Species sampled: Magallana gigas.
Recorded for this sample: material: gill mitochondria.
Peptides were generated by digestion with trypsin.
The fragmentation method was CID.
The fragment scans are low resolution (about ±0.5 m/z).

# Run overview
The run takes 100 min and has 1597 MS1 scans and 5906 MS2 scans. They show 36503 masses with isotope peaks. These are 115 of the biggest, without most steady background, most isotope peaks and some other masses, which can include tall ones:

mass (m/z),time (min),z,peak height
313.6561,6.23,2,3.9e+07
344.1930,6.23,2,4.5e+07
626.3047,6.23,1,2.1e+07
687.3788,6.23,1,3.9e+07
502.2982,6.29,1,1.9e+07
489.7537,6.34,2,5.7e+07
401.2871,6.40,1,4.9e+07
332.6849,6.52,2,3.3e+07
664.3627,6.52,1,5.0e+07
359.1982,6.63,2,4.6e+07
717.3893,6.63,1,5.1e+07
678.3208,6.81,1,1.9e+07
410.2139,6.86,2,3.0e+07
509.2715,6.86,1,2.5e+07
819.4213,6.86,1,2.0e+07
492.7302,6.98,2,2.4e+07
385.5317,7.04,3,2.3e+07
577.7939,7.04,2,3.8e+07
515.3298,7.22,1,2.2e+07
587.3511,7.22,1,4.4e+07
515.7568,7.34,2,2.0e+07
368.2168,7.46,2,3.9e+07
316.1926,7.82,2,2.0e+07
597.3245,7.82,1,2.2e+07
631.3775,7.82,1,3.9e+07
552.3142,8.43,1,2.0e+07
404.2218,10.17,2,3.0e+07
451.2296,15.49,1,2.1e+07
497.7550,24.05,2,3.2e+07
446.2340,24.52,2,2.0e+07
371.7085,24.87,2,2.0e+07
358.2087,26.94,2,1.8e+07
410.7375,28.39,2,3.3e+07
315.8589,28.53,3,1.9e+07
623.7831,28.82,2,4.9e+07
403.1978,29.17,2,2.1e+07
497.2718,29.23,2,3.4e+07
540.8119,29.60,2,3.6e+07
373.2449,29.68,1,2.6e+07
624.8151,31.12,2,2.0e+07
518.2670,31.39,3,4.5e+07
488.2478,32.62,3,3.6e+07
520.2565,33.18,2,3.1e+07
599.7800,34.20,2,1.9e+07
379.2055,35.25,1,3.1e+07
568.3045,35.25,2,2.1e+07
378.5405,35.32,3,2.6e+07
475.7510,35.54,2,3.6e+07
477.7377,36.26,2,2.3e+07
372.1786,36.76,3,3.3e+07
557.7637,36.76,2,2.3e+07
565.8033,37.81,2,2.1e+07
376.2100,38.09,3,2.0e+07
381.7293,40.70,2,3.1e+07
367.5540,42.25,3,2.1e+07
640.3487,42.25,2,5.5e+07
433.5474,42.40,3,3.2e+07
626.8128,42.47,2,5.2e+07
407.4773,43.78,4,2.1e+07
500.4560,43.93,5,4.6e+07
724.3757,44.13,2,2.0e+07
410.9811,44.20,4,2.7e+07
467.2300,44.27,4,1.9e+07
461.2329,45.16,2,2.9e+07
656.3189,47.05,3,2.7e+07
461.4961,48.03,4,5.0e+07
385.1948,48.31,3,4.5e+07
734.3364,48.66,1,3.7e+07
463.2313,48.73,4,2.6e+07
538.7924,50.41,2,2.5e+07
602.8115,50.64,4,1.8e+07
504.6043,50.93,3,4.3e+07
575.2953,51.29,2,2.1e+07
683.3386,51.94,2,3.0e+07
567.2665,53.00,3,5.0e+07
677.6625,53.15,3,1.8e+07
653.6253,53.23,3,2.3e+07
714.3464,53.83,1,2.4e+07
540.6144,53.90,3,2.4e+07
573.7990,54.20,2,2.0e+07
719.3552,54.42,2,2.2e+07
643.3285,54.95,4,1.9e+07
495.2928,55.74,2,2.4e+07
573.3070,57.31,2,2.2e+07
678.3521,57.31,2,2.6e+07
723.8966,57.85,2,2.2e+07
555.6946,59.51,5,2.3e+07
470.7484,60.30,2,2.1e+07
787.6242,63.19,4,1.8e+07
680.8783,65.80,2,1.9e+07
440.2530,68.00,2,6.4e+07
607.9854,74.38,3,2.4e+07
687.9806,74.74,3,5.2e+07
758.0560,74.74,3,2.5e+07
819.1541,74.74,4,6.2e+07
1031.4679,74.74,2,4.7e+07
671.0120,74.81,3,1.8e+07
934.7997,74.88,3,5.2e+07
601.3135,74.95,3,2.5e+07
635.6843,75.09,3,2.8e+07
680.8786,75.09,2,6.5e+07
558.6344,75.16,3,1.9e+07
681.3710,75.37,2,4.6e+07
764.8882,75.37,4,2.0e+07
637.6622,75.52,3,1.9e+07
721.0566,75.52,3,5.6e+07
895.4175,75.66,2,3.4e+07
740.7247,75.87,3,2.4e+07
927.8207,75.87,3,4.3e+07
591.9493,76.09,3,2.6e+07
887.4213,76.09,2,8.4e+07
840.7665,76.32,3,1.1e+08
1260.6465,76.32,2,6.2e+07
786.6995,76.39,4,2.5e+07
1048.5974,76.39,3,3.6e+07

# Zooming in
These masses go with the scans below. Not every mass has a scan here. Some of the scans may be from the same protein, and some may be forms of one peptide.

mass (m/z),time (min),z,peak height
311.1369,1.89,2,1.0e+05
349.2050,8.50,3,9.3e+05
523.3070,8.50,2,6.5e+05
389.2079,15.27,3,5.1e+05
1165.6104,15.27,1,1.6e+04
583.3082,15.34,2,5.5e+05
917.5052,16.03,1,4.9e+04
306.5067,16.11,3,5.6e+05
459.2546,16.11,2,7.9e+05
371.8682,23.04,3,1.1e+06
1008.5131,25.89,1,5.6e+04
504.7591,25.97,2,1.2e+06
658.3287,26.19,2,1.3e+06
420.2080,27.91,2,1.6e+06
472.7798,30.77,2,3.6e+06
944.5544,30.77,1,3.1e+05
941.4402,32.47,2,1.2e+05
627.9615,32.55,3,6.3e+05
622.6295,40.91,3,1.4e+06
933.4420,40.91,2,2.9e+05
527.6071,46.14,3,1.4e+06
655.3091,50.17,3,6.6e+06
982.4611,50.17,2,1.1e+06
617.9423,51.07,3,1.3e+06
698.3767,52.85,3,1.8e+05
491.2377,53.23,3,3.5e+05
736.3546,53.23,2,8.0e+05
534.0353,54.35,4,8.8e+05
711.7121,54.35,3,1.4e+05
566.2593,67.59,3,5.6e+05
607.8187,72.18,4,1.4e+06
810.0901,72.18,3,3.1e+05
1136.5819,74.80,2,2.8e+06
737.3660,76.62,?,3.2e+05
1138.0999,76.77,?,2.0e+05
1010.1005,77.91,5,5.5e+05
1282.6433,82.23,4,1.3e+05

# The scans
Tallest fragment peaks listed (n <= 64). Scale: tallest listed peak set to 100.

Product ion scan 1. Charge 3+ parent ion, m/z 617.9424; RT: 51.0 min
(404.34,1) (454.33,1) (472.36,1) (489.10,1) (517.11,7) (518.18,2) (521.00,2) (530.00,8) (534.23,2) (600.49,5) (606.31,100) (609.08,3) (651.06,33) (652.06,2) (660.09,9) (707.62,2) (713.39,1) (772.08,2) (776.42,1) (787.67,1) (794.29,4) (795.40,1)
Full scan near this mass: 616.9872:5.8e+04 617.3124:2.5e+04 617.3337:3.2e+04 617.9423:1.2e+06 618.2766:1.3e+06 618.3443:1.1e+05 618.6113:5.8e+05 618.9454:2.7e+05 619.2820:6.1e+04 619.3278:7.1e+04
Ranked matches:
- QYEIPYPTM[Oxidation]YSSDNK (60%)
Source protein: Glutathione S-transferase 3, mitochondrial (A0A8W8KKF6, Magallana gigas), if the peptide is right
Peak assignments:
- 660.09: y11 2+
- 530.00: y9 2+
- 517.11: b4-NH3
- 794.29: b6
- 518.18: b4-NH3 M+1
- 795.40: b6 M+1

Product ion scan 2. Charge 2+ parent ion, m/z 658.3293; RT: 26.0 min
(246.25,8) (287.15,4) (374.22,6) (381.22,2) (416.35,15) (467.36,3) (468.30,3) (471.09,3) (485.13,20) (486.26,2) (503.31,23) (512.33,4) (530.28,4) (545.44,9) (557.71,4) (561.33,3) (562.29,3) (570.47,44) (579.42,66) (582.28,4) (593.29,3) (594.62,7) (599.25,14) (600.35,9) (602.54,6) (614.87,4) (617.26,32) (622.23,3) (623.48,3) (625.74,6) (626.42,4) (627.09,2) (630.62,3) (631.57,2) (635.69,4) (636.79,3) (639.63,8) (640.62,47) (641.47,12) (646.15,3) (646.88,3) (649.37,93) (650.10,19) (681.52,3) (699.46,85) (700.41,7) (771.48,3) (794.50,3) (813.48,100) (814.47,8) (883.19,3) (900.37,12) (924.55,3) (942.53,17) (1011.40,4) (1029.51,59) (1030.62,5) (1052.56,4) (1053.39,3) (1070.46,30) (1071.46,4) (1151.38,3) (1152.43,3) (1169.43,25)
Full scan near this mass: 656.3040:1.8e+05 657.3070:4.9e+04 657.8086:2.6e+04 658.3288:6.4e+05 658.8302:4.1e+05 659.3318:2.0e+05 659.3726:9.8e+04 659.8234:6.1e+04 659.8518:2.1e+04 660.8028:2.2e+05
Ranked matches:
- SAQSENPGEGIVK (99%)
Source protein: UspA domain-containing protein (A0A8W8LSM4, Magallana gigas)
Peak assignments:
- 813.48: y8
- 649.37: precursor-H2O 2+
- 699.46: y7
- 579.42: y11 2+
- 1029.51: y10
- 570.47: y11-H2O 2+
- 617.26: b6
- 1070.46: b11
- 1169.43: b12
- 503.31: b5
- 485.13: b5-H2O
- 942.53: y9
- 416.35: y4
- 599.25: b6-H2O
- 900.37: b9
- 545.44: y5
- 814.47: y8 M+1
- 246.25: y2
- 700.41: y7 M+1
- 374.22: b4
- 1030.62: y10 M+1
- 614.87: y12 2+
- 1052.56: b11-H2O
- 287.15: b3
- 1071.46: b11 M+1
- 681.52: y7-H2O
- 771.48: b8
- 924.55: y9-H2O

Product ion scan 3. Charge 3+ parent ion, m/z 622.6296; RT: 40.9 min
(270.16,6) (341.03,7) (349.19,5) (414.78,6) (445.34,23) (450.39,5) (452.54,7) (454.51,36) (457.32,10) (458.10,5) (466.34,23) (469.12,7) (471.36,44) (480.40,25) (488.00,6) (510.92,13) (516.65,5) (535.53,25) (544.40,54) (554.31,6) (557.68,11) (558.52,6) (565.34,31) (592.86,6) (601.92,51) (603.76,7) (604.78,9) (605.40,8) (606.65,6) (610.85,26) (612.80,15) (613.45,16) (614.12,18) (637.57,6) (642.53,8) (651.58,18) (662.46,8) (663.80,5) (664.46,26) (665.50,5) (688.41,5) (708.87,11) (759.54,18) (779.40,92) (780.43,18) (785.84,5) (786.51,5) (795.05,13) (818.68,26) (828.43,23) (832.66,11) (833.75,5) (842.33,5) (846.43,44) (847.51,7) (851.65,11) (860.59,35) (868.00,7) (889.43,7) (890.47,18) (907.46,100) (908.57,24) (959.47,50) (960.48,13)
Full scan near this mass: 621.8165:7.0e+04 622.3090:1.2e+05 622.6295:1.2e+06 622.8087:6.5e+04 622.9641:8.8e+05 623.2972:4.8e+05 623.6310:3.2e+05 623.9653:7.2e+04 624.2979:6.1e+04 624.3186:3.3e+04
Ranked matches:
- MVERGDASIQDVDTAMK (99%)
Source protein: Hydroxyacyl-coenzyme A dehydrogenase, mitochondrial (CGI_10007699, K1PLM3, Magallana gigas)
Peak assignments:
- 907.46: y8
- 779.40: y7
- 544.40: b10 2+
- 601.92: b11 2+
- 959.47: b9
- 846.43: b8
- 471.36: b9-H2O 2+
- 454.51: y8 2+
- 860.59: b16 2+
- 565.34: y5
- 664.46: y6
- 818.68: y15 2+
- 535.53: b10-H2O 2+
- 480.40: b9 2+
- 908.57: y8 M+1
- 445.34: y8-H2O 2+
- 828.43: b8-H2O
- 651.58: b12 2+
- 890.47: y8-NH3
- 759.54: b14 2+ or b7
- 780.43: y7 M+1
- 960.48: b9 M+1
- 795.05: b15 2+
- 510.92: y9 2+
- 851.65: b16-H2O 2+
- 708.87: b13 2+
- 642.53: b12-H2O 2+
- 889.43: y8-H2O
- 868.00: y16 2+
- 847.51: b8 M+1
- 592.86: b11-H2O 2+
- 554.31: y10 2+
- 414.78: b8-H2O 2+
- 450.39: y4
- 349.19: y3
- 688.41: b6
- 665.50: y6 M+1

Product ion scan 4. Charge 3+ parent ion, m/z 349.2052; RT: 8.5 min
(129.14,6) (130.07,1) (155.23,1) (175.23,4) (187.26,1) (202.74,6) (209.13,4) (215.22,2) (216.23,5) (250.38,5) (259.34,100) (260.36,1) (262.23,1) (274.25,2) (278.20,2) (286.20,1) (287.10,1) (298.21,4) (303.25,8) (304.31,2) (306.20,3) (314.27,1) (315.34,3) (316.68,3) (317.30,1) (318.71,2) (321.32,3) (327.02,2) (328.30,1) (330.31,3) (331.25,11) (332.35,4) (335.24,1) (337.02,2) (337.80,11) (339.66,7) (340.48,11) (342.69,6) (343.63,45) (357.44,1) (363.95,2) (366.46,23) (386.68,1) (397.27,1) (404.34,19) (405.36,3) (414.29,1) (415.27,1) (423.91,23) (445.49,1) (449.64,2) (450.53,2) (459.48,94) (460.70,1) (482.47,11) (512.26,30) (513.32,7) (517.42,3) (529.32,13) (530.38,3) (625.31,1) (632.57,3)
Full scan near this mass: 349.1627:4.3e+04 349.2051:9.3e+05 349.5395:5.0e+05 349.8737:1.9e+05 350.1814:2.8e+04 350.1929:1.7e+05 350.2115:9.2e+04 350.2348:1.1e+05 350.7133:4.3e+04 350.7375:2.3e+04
Ranked matches:
- KADVDITKR (99%)
Source protein: Small ribosomal subunit protein uS13 (A0A8W8KS21, Magallana gigas)
Peak assignments:
- 259.34: y4 2+
- 459.48: y8 2+
- 343.63: precursor-H2O 3+
- 366.46: y6 2+
- 423.91: y7 2+
- 404.34: y3
- 529.32: b5
- 303.25: y2
- 202.74: y3 2+
- 298.21: b3-NH3
- 175.23: y1
- 315.34: b3
- 517.42: y4
- 530.38: b5 M+1
- 316.68: y5 2+
- 632.57: y5
- 405.36: y3 M+1

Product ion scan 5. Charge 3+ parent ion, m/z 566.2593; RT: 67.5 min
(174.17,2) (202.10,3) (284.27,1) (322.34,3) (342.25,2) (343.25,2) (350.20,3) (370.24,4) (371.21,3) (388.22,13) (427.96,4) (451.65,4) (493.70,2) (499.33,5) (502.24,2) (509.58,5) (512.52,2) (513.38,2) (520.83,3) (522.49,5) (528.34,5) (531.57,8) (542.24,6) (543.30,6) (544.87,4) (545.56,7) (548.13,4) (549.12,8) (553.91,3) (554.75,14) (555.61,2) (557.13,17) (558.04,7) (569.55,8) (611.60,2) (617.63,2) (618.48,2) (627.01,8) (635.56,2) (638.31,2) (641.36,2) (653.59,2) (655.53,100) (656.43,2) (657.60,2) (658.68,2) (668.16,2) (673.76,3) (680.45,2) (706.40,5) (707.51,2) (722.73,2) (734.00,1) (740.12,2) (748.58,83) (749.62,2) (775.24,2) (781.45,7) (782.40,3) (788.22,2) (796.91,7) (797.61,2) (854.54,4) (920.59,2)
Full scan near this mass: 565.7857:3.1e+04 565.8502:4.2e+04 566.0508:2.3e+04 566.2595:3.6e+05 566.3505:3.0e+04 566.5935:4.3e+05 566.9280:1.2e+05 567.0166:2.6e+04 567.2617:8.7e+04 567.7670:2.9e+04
Ranked matches:
- NSWGDPWGEHGWLR (99%)
Source protein: cathepsin X (A0A8W8K2C9, Magallana gigas)
Peak assignments:
- 655.53: y11 2+
- 748.58: y12 2+
- 388.22: b3
- 627.01: y10 2+
- 531.57: y4
- 569.55: y9 2+
- 542.24: b5-H2O
- 854.54: y7
- 427.96: y7 2+
- 370.24: b3-H2O
- 520.83: y8 2+
- 202.10: b2
- 797.61: y6

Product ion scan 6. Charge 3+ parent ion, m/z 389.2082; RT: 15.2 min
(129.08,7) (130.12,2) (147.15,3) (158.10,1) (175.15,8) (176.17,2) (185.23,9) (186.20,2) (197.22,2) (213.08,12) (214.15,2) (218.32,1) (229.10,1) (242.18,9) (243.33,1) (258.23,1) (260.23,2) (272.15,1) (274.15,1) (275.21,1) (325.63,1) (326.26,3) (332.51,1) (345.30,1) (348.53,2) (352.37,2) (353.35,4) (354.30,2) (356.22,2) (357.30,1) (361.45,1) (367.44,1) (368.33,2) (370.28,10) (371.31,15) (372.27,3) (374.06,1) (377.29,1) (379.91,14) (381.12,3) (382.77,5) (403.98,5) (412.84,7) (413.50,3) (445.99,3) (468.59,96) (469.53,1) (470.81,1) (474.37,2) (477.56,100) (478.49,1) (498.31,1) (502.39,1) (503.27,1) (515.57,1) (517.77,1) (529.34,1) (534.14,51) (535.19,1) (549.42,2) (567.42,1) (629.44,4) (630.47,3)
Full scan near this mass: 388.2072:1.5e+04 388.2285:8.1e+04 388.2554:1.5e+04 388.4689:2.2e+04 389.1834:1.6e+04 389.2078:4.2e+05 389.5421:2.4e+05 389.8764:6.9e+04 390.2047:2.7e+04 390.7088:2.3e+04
Ranked matches:
- VLEEKYQEK (99%)
Source protein: UspA domain-containing protein (A0A8W8MRT0, Magallana gigas)
Peak assignments:
- 477.56: y7 2+
- 534.14: y8 2+
- 213.08: b2
- 185.23: a2
- 129.08: y1-H2O
- 412.84: y6 2+
- 147.15: y1

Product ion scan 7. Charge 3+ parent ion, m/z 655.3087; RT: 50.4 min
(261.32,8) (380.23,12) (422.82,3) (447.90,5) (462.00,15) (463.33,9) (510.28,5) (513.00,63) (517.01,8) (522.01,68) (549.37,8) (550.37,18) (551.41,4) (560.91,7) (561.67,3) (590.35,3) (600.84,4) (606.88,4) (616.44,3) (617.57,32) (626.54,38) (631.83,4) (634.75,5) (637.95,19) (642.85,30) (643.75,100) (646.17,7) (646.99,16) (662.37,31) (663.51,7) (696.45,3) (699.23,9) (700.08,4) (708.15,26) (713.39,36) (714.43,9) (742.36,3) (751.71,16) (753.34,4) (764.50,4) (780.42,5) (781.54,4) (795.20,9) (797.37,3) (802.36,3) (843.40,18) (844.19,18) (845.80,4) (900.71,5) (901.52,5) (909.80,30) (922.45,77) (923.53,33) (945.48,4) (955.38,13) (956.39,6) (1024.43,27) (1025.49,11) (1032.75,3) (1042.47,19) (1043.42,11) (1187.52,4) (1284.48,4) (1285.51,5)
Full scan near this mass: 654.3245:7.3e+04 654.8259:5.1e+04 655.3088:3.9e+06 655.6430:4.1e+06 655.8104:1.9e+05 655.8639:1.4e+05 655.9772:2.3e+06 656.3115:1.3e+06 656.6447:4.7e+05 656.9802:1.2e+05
Ranked matches:
- KQYEIPYPTMYSSDNK (99%)
Source protein: Glutathione S-transferase 3, mitochondrial (A0A8W8KKF6, Magallana gigas)
Peak assignments:
- 922.45: b7
- 522.01: y9 2+
- 626.54: b10 2+
- 713.39: y6
- 923.53: b7 M+1
- 617.57: b10-H2O 2+
- 662.37: b5
- 642.85: y11-H2O 2+
- 1024.43: y9-H2O
- 708.15: b11 2+ or y12 2+
- 1042.47: y9
- 843.40: b14-H2O 2+
- 550.37: y5
- 751.71: b12 2+
- 462.00: b7 2+
- 380.23: b6 2+
- 1043.42: y9 M+1
- 1025.49: y9-H2O M+1
- 795.20: b13 2+
- 714.43: y6 M+1
- 463.33: y4
- 261.32: y2
- 549.37: b4
- 663.51: b5 M+1
- 560.91: b9 2+
- 510.28: b8 2+
- 1285.51: y11-NH3
- 945.48: y8
- 551.41: y5 M+1
- 1187.52: y10-H2O
- 422.82: y7 2+

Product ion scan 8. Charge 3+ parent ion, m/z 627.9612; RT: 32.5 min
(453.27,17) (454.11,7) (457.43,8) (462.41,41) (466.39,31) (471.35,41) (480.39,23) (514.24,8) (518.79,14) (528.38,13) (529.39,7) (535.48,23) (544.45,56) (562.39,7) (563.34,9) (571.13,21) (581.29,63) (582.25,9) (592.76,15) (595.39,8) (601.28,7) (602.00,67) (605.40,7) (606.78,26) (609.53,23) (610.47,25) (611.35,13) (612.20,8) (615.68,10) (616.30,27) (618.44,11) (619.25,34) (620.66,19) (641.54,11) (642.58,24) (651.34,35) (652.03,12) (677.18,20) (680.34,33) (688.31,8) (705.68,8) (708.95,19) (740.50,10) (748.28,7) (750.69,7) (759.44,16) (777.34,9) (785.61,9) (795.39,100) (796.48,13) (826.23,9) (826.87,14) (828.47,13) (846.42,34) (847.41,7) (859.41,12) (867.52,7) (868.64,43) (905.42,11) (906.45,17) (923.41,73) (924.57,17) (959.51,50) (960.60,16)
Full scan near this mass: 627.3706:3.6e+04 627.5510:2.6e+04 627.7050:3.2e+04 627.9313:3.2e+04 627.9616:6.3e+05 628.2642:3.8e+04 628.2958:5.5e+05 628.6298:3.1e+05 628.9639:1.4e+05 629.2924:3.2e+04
Compared with scan 3, this peptide measures about 15.99 Da heavier. Shared peaks include scan 3's b6, b8, b9, b9 2+, b10 2+, b11 2+, b12 2+ and b13 2+. Shifted by that mass, divided by the ion's charge: scan 3's b16 2+ to 868.64, y4 to 466.39, y5 to 581.29, y6 to 680.34, y7 to 795.39.
Ranked matches:
- MVERGDASIQDVDTAM[Oxidation]K (99%)
Source protein: Hydroxyacyl-coenzyme A dehydrogenase, mitochondrial (CGI_10007699, K1PLM3, Magallana gigas)
Peak assignments:
- 795.39: y7
- 923.41: y8
- 602.00: b11 2+
- 581.29: y5
- 544.45: b10 2+
- 959.51: b9
- 868.64: b16 2+
- 462.41: y8 2+
- 651.34: b12 2+
- 846.42: b8
- 680.34: y6
- 466.39: y4
- 480.39: b9 2+
- 708.95: b13 2+
- 924.57: y8 M+1
- 759.44: b7 or b14 2+
- 960.60: b9 M+1
- 518.79: y9 2+
- 826.87: y15 2+
- 796.48: y7 M+1
- 582.25: y5 M+1
- 777.34: y7-H2O
- 688.31: b6
- 847.41: b8 M+1
- 562.39: y10 2+

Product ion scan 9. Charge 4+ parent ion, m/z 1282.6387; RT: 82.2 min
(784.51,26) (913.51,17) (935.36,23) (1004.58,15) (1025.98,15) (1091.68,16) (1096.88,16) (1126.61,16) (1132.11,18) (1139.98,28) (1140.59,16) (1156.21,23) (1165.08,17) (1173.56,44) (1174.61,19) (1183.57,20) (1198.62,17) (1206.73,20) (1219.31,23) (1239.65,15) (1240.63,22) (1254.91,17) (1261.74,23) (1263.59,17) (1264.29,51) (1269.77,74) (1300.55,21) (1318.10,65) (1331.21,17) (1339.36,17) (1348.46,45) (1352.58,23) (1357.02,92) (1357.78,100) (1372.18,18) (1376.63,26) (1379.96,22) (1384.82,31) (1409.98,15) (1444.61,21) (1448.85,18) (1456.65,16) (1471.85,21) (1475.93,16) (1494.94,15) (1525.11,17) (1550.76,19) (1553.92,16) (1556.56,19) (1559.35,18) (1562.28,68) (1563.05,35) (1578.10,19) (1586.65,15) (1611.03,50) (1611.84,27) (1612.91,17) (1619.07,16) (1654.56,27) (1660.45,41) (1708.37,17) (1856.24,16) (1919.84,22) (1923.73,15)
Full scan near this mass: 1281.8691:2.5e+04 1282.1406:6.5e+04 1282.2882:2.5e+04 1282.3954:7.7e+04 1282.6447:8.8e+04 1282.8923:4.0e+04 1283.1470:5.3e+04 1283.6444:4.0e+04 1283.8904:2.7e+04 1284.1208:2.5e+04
Ranked matches: none found

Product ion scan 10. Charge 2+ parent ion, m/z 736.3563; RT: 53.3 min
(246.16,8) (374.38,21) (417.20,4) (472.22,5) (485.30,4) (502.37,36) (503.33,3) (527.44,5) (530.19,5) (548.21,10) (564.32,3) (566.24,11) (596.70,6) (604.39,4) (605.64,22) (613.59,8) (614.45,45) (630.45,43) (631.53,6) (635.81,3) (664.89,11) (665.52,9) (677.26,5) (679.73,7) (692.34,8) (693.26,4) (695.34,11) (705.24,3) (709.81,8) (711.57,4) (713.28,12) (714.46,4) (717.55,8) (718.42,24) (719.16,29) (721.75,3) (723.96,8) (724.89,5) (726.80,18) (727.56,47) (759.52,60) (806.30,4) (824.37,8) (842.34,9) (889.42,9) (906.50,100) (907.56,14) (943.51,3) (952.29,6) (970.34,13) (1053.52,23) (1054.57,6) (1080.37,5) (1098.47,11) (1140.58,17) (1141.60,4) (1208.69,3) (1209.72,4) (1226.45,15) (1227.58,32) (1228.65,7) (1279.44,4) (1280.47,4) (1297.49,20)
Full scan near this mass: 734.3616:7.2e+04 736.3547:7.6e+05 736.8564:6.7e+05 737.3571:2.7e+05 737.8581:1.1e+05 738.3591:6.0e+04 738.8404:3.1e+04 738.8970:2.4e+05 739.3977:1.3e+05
Ranked matches:
- LMSSFFEQQQAR (99%)
Source protein: Mitochondrial import inner membrane translocase subunit (A0A8W8L108, Magallana gigas)
Peak assignments:
- 906.50: y7
- 759.52: y6
- 727.56: precursor-H2O 2+
- 614.45: y10 2+
- 630.45: y5
- 502.37: y4
- 1227.58: y10
- 1053.52: y8
- 374.38: y3
- 1297.49: b11
- 1140.58: y9
- 1226.45: b10
- 907.56: y7 M+1
- 970.34: b8
- 713.28: b6
- 1098.47: b9
- 566.24: b5
- 695.34: b6-H2O
- 548.21: b5-H2O
- 842.34: b7
- 889.42: y7-NH3
- 824.37: b7-H2O
- 246.16: y2
- 1228.65: y10 M+1
- 679.73: y11 2+
- 1054.57: y8 M+1
- 631.53: y5 M+1
- 952.29: b8-H2O
- 527.44: y8 2+
- 1080.37: b9-H2O
- 1279.44: b11-H2O
- 714.46: b6 M+1
- 1141.60: y9 M+1
- 485.30: y4-NH3
- 503.33: y4 M+1
- 1208.69: b10-H2O

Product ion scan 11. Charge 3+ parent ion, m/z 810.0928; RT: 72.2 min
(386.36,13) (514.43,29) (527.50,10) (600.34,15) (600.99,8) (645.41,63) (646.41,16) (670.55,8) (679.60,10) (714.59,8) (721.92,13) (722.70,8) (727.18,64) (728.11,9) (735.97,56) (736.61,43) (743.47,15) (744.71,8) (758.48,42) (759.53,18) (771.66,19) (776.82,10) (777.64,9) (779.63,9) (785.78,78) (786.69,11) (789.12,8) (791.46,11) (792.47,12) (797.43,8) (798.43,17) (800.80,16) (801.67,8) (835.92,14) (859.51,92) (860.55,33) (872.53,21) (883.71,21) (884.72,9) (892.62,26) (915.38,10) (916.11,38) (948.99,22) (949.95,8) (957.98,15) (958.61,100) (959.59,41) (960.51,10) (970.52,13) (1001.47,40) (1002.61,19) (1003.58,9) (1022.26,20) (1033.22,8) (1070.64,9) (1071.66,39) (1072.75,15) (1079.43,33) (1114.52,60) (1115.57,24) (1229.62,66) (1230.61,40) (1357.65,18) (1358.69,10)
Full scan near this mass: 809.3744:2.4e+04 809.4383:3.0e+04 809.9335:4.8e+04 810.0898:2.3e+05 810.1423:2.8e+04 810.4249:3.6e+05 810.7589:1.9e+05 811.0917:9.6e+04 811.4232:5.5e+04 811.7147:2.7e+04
Ranked matches:
- RAGELSEEEIDKIVTIMQNPR (99%)
Source protein: Small ribosomal subunit protein uS13 (A0A8W8KS21, Magallana gigas)
Peak assignments:
- 958.61: y8
- 859.51: y7
- 785.78: b14 2+
- 1229.62: b11
- 727.18: b13-H2O 2+
- 645.41: y5
- 1114.52: b10
- 735.97: b13 2+
- 758.48: y6
- 959.59: y8 M+1
- 1230.61: b11 M+1
- 1001.47: b9
- 1071.66: y9
- 860.55: y7 M+1
- 1079.43: b19 2+
- 514.43: y4
- 892.62: b16 2+
- 1115.57: b10 M+1
- 872.53: b8
- 883.71: b16-H2O 2+
- 1022.26: b18 2+
- 1002.61: b9 M+1
- 1357.65: b12
- 759.53: y6 M+1
- 646.41: y5 M+1
- 957.98: b17 2+
- 743.47: b7
- 835.92: b15 2+
- 386.36: y3
- 679.60: b12 2+
- 1358.69: b12 M+1
- 670.55: b12-H2O 2+
- 714.59: y12 2+

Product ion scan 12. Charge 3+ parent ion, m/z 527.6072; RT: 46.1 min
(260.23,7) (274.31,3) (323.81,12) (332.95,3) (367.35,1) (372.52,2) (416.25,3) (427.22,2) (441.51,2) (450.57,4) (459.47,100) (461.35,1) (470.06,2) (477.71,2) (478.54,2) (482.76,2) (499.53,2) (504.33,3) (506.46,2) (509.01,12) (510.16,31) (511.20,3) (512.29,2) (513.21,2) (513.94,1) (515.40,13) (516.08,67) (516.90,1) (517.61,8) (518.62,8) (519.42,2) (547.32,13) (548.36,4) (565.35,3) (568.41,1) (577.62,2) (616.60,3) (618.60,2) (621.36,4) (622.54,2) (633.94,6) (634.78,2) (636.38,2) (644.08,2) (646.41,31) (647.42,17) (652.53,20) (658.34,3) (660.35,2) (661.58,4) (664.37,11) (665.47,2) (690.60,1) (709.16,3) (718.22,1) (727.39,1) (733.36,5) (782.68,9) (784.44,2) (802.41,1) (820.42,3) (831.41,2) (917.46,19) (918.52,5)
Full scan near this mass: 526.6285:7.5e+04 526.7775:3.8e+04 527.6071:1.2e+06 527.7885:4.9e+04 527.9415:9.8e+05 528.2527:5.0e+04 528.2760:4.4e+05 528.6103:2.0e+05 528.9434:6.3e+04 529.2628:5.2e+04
Ranked matches:
- QWLHVPSSEQEIK (99%)
Source protein: UspA domain-containing protein (A0A8W8LSM4, Magallana gigas)
Peak assignments:
- 459.47: y8 2+
- 646.41: y5
- 652.53: b11-H2O 2+
- 917.46: y8
- 647.42: y5 M+1
- 547.32: b4-H2O
- 509.01: y9 2+
- 323.81: y5 2+ or b5-H2O 2+
- 664.37: b5
- 260.23: y2
- 633.94: y11 2+
- 733.36: y6
- 918.52: y8 M+1
- 661.58: b11 2+
- 820.42: y7
- 565.35: b4
- 665.47: b5 M+1

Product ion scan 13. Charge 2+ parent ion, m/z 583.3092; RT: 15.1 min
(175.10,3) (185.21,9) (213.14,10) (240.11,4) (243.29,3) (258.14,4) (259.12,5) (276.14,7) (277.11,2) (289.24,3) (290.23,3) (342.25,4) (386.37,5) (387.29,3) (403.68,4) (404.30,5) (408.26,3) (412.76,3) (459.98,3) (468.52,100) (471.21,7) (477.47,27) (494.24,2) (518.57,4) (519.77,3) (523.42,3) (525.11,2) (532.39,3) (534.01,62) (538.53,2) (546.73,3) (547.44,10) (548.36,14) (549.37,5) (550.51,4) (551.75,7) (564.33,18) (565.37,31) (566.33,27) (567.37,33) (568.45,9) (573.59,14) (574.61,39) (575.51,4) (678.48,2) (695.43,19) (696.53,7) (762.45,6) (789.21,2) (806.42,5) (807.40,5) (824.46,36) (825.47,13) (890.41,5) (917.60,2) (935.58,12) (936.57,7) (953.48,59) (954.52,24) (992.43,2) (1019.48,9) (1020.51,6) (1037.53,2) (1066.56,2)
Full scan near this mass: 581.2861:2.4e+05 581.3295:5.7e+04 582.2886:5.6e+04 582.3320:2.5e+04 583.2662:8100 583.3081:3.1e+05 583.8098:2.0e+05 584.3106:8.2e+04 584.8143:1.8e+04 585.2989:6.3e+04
Same neutral mass as scan 6, at another charge and at about the same time. The peaks in common include scan 6's b2, y6 2+, y7 2+ and y8 2+.
Ranked matches:
- VLEEKYQEK (99%)
Source protein: UspA domain-containing protein (A0A8W8MRT0, Magallana gigas)
Peak assignments:
- 534.01: y8 2+
- 953.48: y7
- 574.61: precursor-H2O 2+
- 824.46: y6
- 567.37: y4
- 477.47: y7 2+
- 954.52: y7 M+1
- 695.43: y5
- 825.47: y6 M+1
- 213.14: b2
- 1019.48: b8
- 185.21: a2
- 568.45: y4 M+1
- 276.14: y2
- 471.21: b4
- 696.53: y5 M+1
- 1020.51: b8 M+1
- 762.45: b6
- 807.40: y6-NH3
- 806.42: y6-H2O
- 890.41: b7
- 259.12: y2-NH3
- 404.30: y3
- 342.25: b3
- 258.14: y2-H2O
- 412.76: y6 2+
- 1066.56: y8

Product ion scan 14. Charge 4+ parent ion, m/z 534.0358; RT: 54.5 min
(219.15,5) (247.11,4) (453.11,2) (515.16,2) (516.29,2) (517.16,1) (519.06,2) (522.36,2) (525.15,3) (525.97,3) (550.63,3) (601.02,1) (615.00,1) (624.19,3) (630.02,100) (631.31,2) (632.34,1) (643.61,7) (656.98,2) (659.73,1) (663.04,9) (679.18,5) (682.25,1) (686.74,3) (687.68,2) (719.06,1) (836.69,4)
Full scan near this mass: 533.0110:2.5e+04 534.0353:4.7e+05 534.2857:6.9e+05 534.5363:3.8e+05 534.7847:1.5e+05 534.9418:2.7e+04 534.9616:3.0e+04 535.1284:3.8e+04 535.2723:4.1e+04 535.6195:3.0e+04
Ranked matches:
- FVSKEGEAGEAIVAIAEREK (99%)
Source protein: UspA domain-containing protein (A0A8W8MRT0, Magallana gigas)
Peak assignments:
- 630.02: y18 3+
- 663.04: y19 3+ or b19 3+
- 643.61: y12 2+
- 219.15: a2
- 679.18: y13 2+
- 836.69: y16 2+
- 247.11: b2
- 550.63: y10 2+
- 631.31: b6-NH3

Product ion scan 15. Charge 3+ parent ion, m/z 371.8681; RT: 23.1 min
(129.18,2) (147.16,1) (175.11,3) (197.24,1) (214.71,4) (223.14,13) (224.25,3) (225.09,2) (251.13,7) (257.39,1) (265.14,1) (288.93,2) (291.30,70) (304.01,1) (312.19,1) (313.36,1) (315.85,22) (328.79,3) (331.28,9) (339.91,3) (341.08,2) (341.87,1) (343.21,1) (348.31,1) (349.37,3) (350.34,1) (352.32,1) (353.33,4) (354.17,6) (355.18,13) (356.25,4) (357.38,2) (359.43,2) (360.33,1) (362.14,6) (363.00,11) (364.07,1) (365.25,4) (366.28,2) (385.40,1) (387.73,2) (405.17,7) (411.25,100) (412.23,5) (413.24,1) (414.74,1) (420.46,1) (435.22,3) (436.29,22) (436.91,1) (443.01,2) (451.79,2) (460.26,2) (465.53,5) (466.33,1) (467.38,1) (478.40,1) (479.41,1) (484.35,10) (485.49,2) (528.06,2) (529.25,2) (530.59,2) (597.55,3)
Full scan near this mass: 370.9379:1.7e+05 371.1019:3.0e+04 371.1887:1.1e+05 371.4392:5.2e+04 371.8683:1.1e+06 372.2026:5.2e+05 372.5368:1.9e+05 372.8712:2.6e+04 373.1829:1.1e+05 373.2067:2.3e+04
Ranked matches: unknown

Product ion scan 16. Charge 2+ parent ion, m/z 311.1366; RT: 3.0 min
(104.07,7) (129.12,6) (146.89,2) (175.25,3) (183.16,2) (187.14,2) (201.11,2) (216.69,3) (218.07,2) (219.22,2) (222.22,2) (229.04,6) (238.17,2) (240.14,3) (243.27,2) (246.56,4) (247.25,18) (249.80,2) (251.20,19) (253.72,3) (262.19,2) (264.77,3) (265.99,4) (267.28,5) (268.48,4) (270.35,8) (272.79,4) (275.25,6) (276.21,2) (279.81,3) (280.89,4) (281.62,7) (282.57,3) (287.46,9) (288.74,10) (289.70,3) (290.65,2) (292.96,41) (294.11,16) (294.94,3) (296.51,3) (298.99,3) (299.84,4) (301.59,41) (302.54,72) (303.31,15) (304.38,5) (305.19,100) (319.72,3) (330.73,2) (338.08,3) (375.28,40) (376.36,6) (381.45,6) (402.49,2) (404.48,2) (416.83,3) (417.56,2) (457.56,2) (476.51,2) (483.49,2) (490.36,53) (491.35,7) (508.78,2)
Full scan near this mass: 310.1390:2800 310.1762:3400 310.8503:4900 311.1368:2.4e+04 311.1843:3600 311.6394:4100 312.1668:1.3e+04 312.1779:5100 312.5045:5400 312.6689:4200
Ranked matches: unassigned

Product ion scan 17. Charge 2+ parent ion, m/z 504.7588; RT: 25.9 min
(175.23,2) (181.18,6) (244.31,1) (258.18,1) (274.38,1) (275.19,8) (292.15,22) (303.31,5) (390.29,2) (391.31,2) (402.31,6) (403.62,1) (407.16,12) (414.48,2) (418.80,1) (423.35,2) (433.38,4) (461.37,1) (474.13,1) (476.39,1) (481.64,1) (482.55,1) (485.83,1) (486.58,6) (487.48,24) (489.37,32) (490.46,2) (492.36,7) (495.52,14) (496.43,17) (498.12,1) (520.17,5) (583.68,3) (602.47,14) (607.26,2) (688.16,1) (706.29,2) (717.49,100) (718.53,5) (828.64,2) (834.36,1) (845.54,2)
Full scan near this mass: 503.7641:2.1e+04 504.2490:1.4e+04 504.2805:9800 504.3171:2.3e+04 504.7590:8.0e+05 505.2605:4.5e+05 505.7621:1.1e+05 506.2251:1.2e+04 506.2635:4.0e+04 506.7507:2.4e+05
Ranked matches:
- YQDISVQR (99%)
Source protein: DnaJ-like protein subfamily C member 30 (CGI_10000691, K1QH24, Magallana gigas)
Peak assignments:
- 717.49: y6
- 489.37: y4
- 292.15: b2
- 495.52: precursor-H2O 2+
- 602.47: y5
- 407.16: b3
- 275.19: b2-NH3
- 492.36: a4
- 402.31: y3
- 303.31: y2
- 520.17: b4
- 718.53: y6 M+1
- 414.48: y7-H2O 2+
- 423.35: y7 2+
- 490.46: y4 M+1

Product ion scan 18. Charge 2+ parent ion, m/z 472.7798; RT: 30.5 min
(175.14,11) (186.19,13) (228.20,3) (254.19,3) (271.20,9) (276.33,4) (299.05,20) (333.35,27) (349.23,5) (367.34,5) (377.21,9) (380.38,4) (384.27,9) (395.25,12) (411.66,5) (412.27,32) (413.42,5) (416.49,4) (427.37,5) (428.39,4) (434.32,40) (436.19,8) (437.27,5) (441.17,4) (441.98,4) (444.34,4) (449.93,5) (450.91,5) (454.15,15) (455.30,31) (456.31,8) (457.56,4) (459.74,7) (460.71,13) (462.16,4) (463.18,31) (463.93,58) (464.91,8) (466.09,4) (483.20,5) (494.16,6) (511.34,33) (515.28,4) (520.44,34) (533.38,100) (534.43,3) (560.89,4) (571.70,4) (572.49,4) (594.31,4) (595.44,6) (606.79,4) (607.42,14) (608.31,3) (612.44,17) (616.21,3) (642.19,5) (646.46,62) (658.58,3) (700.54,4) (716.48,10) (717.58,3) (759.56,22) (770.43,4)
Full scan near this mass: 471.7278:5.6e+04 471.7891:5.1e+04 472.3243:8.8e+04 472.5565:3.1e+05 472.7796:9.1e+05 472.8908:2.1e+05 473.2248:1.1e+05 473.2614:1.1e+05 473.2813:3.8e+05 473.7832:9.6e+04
Ranked matches:
- ANLIVTGTR (99%)
Source protein: UspA domain-containing protein (A0A8W8MRT0, Magallana gigas)
Peak assignments:
- 533.38: y5
- 646.46: y6
- 463.93: precursor-H2O 2+
- 434.32: y4
- 511.34: b5
- 412.27: b4
- 333.35: y3
- 759.56: y7
- 612.44: b6
- 186.19: b2
- 395.25: b4-NH3
- 175.14: y1
- 271.20: a3
- 595.44: b6-NH3
- 413.42: b4 M+1
- 770.43: b8
- 276.33: y2
- 515.28: y5-H2O
- 534.43: y5 M+1

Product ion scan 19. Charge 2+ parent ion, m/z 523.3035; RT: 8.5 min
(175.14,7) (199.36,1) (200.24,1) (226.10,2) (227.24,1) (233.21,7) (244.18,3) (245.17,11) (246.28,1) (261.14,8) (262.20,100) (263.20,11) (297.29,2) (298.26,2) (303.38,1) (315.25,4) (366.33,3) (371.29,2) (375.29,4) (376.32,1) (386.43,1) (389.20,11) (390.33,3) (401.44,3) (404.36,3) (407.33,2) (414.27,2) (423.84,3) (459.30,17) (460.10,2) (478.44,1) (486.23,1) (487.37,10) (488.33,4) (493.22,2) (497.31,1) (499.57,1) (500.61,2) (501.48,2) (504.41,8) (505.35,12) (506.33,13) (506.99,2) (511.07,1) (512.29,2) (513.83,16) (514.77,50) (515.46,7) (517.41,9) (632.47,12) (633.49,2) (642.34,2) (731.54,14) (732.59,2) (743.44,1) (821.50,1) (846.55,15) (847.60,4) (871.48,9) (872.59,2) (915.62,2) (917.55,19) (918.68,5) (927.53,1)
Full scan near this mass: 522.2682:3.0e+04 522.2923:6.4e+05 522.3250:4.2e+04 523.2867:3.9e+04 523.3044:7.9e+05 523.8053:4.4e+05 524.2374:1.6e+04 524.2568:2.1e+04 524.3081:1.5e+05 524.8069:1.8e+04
Same neutral mass as scan 4, in a different charge state and at about the same time. The peaks in common include scan 4's b3, y1, y3, y4, y5, y6 2+, y7 2+ and y8 2+.
Ranked matches:
- KADVDITKR (99%)
Source protein: Small ribosomal subunit protein uS13 (A0A8W8KS21, Magallana gigas)
Peak assignments:
- 514.77: precursor-H2O 2+
- 917.55: y8
- 459.30: y8 2+
- 846.55: y7
- 731.54: y6
- 632.47: y5
- 871.48: b8
- 517.41: y4
- 175.14: y1
- 918.68: y8 M+1
- 315.25: b3
- 847.60: y7 M+1
- 366.33: y6 2+
- 404.36: y3
- 423.84: y7 2+
- 732.59: y6 M+1
- 298.26: b3-NH3
- 414.27: b4
- 633.49: y5 M+1
- 512.29: b5-NH3
- 872.59: b8 M+1
- 642.34: b6
- 743.44: b7

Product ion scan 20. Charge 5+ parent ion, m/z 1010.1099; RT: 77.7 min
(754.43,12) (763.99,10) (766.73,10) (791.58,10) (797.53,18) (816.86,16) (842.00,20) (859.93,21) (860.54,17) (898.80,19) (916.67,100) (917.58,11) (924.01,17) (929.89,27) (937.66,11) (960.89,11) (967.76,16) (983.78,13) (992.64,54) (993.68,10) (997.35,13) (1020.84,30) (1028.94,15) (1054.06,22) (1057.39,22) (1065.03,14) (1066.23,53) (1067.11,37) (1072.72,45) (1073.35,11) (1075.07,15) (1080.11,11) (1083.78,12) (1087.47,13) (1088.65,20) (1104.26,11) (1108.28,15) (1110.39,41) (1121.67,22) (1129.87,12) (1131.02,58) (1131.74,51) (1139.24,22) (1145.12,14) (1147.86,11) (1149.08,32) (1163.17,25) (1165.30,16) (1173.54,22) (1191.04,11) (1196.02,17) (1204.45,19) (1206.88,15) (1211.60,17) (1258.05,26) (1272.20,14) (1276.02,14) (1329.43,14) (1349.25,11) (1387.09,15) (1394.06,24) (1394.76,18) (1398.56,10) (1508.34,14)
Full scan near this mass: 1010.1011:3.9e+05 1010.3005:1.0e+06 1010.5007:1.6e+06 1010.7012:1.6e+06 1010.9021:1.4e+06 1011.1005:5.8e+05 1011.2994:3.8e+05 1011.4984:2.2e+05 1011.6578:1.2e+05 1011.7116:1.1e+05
Ranked matches: not identified

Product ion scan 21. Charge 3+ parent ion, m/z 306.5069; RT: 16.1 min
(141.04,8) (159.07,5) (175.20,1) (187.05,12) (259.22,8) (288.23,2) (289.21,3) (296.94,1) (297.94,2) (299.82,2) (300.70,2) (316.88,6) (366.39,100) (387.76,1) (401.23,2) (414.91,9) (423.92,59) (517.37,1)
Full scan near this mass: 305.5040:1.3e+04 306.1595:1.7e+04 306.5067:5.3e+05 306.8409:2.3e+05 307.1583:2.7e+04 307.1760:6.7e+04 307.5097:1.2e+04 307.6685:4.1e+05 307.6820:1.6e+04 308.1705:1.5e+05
Against scan 19, this peptide measures about 128.09 Da lighter. Recurring here: that scan's y4, y6 2+ and y7 2+. Moved by the same mass: that scan's b3 to 187.05 (b2 here).
Ranked matches:
- ADVDITKR (99%)
Source protein: Small ribosomal subunit protein uS13 (A0A8W8KS21, Magallana gigas)
Peak assignments:
- 366.39: y6 2+
- 423.92: y7 2+
- 187.05: b2
- 414.91: y7-H2O 2+
- 259.22: y4 2+
- 316.88: y5 2+
- 159.07: a2
- 401.23: b4
- 517.37: y4

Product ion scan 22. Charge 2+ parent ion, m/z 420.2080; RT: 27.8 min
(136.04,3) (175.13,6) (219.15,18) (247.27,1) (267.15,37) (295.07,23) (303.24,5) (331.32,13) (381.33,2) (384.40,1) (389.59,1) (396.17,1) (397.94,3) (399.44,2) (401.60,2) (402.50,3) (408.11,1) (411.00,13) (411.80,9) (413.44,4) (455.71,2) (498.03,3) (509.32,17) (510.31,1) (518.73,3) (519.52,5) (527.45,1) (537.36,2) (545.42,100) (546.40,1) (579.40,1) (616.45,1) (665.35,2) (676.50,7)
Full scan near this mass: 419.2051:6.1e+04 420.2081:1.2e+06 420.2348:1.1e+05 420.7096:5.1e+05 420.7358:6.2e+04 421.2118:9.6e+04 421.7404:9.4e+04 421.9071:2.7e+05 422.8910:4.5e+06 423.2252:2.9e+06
Ranked matches:
- M[Oxidation]FLEGAR (55%)
Source protein: Dynein heavy chain C-terminal domain-containing protein (A0A8W8J410, Magallana gigas), if the peptide is right
Peak assignments:
- 545.42: y5
- 267.15: a2
- 295.07: b2
- 509.32: a4
- 411.00: precursor-H2O 2+
- 175.13: y1
- 303.24: y3
- 665.35: b6
- 546.40: y5 M+1

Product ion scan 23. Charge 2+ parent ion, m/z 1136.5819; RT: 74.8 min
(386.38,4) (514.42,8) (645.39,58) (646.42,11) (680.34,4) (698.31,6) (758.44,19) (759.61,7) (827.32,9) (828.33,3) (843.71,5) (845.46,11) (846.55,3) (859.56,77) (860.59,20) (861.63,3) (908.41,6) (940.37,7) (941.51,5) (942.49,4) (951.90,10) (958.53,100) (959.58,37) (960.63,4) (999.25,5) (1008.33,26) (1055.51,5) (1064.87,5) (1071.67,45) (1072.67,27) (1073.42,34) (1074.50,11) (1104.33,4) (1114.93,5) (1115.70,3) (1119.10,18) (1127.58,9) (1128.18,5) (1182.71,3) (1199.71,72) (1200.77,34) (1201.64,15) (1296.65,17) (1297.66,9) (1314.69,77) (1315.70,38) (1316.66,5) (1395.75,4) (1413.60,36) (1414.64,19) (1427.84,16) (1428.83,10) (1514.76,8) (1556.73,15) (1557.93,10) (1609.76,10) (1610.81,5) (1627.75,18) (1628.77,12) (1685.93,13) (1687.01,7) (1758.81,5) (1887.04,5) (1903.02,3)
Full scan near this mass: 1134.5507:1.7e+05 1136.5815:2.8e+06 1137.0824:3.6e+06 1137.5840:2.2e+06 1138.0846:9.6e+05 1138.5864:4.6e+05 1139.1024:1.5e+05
Compared with scan 11, the neutral mass is about 156.11 Da lighter. Recurring here: scan 11's y3, y4, y5, y6, y7, y8 and y9. Shifted by that mass: scan 11's b9 to 845.46 (b8 here), b11 to 1073.42 (b10 here), b12 to 1201.64 (b11 here).
Ranked matches:
- AGELSEEEIDKIVTIMQNPR (99%)
Source protein: Small ribosomal subunit protein uS13 (A0A8W8KS21, Magallana gigas)
Peak assignments:
- 958.53: y8
- 859.56: y7
- 1314.69: y11 or b12
- 1199.71: y10
- 645.39: y5
- 1071.67: y9
- 959.58: y8 M+1
- 1413.60: b13
- 1200.77: y10 M+1
- 1073.42: b10
- 1072.67: y9 M+1
- 1008.33: y17 2+
- 860.59: y7 M+1
- 1414.64: b13 M+1
- 758.44: y6
- 1627.75: b15
- 1296.65: b12-H2O
- 1427.84: y12
- 1556.73: y13
- 1201.64: b11
- 1685.93: y14
- 1628.77: b15 M+1
- 845.46: b8
- 646.42: y5 M+1
- 1074.50: b10 M+1
- 951.90: y16 2+
- 1557.93: y13 M+1
- 1609.76: b15-H2O
- 1428.83: y12 M+1
- 1127.58: precursor-H2O 2+
- 827.32: b8-H2O
- 1514.76: b14
- 514.42: y4
- 1687.01: y14 M+1
- 940.37: b9-H2O
- 759.61: y6 M+1
- 698.31: b7-H2O
- 1758.81: b16
- 1887.04: b17
- 843.71: y14 2+
- 1055.51: b10-H2O
- 999.25: y17-H2O 2+
- 1395.75: b13-H2O
- 386.38: y3
- 846.55: b8 M+1
- 1182.71: y10-NH3

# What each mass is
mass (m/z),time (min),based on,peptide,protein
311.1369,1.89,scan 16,unlabelled,-
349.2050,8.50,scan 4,KADVDITKR,Small ribosomal subunit protein uS13 (A0A8W8KS21)
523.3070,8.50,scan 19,KADVDITKR,Small ribosomal subunit protein uS13 (A0A8W8KS21)
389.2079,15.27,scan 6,VLEEKYQEK,UspA domain-containing protein (A0A8W8MRT0)
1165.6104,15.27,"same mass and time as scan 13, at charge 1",VLEEKYQEK,UspA domain-containing protein (A0A8W8MRT0)
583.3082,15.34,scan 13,VLEEKYQEK,UspA domain-containing protein (A0A8W8MRT0)
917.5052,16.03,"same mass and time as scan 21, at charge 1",ADVDITKR,Small ribosomal subunit protein uS13 (A0A8W8KS21)
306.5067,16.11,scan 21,ADVDITKR,Small ribosomal subunit protein uS13 (A0A8W8KS21)
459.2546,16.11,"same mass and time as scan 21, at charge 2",ADVDITKR,Small ribosomal subunit protein uS13 (A0A8W8KS21)
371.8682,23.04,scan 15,unlabelled,-
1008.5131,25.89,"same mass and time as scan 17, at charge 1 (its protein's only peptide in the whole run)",YQDISVQR,DnaJ-like protein subfamily C member 30 (K1QH24) (rests on one peptide)
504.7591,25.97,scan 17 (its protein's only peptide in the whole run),YQDISVQR,DnaJ-like protein subfamily C member 30 (K1QH24) (rests on one peptide)
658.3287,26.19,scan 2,SAQSENPGEGIVK,UspA domain-containing protein (A0A8W8LSM4)
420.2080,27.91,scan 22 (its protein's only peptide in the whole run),M[Oxidation]FLEGAR (uncertain),"Dynein heavy chain C-terminal domain-containing protein (A0A8W8J410), if the peptide is right (rests on one peptide)"
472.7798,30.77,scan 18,ANLIVTGTR,UspA domain-containing protein (A0A8W8MRT0)
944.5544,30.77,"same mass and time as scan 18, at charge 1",ANLIVTGTR,UspA domain-containing protein (A0A8W8MRT0)
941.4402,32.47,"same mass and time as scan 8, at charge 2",MVERGDASIQDVDTAM[Oxidation]K,"Hydroxyacyl-coenzyme A dehydrogenase, mitochondrial (K1PLM3)"
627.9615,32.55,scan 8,MVERGDASIQDVDTAM[Oxidation]K,"Hydroxyacyl-coenzyme A dehydrogenase, mitochondrial (K1PLM3)"
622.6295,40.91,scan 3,MVERGDASIQDVDTAMK,"Hydroxyacyl-coenzyme A dehydrogenase, mitochondrial (K1PLM3)"
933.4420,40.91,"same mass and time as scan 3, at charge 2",MVERGDASIQDVDTAMK,"Hydroxyacyl-coenzyme A dehydrogenase, mitochondrial (K1PLM3)"
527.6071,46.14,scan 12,QWLHVPSSEQEIK,UspA domain-containing protein (A0A8W8LSM4)
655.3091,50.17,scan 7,KQYEIPYPTMYSSDNK,"Glutathione S-transferase 3, mitochondrial (A0A8W8KKF6)"
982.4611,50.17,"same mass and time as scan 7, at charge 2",KQYEIPYPTMYSSDNK,"Glutathione S-transferase 3, mitochondrial (A0A8W8KKF6)"
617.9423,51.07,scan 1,QYEIPYPTM[Oxidation]YSSDNK (uncertain),"Glutathione S-transferase 3, mitochondrial (A0A8W8KKF6), if the peptide is right"
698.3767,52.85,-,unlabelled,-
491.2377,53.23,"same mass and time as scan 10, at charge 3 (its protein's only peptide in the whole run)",LMSSFFEQQQAR,Mitochondrial import inner membrane translocase subunit (A0A8W8L108) (rests on one peptide)
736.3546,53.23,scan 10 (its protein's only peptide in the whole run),LMSSFFEQQQAR,Mitochondrial import inner membrane translocase subunit (A0A8W8L108) (rests on one peptide)
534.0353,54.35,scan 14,FVSKEGEAGEAIVAIAEREK,UspA domain-containing protein (A0A8W8MRT0)
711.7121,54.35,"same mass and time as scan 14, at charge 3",FVSKEGEAGEAIVAIAEREK,UspA domain-containing protein (A0A8W8MRT0)
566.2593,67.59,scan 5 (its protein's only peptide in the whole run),NSWGDPWGEHGWLR,cathepsin X (A0A8W8K2C9) (rests on one peptide)
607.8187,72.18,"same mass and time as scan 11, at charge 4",RAGELSEEEIDKIVTIMQNPR,Small ribosomal subunit protein uS13 (A0A8W8KS21)
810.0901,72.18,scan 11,RAGELSEEEIDKIVTIMQNPR,Small ribosomal subunit protein uS13 (A0A8W8KS21)
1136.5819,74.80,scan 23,AGELSEEEIDKIVTIMQNPR,Small ribosomal subunit protein uS13 (A0A8W8KS21)
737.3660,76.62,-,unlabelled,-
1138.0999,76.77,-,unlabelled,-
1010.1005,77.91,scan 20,unlabelled,-
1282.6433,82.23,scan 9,unlabelled,-

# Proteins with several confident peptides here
- Scans 2 and 12: 2 peptides of UspA domain-containing protein (A0A8W8LSM4, Magallana gigas). These scans cover residues 52-64 and 96-108 of its 154 residues.
- Scans 4, 11, 19, 21 and 23: 4 peptides of Small ribosomal subunit protein uS13 (A0A8W8KS21, Magallana gigas). These scans cover residues 47-75 of its 152 residues.
- Scans 6, 13, 14 and 18: 3 peptides of UspA domain-containing protein (A0A8W8MRT0, Magallana gigas). These scans cover residues 68-76 and 87-115 of its 145 residues.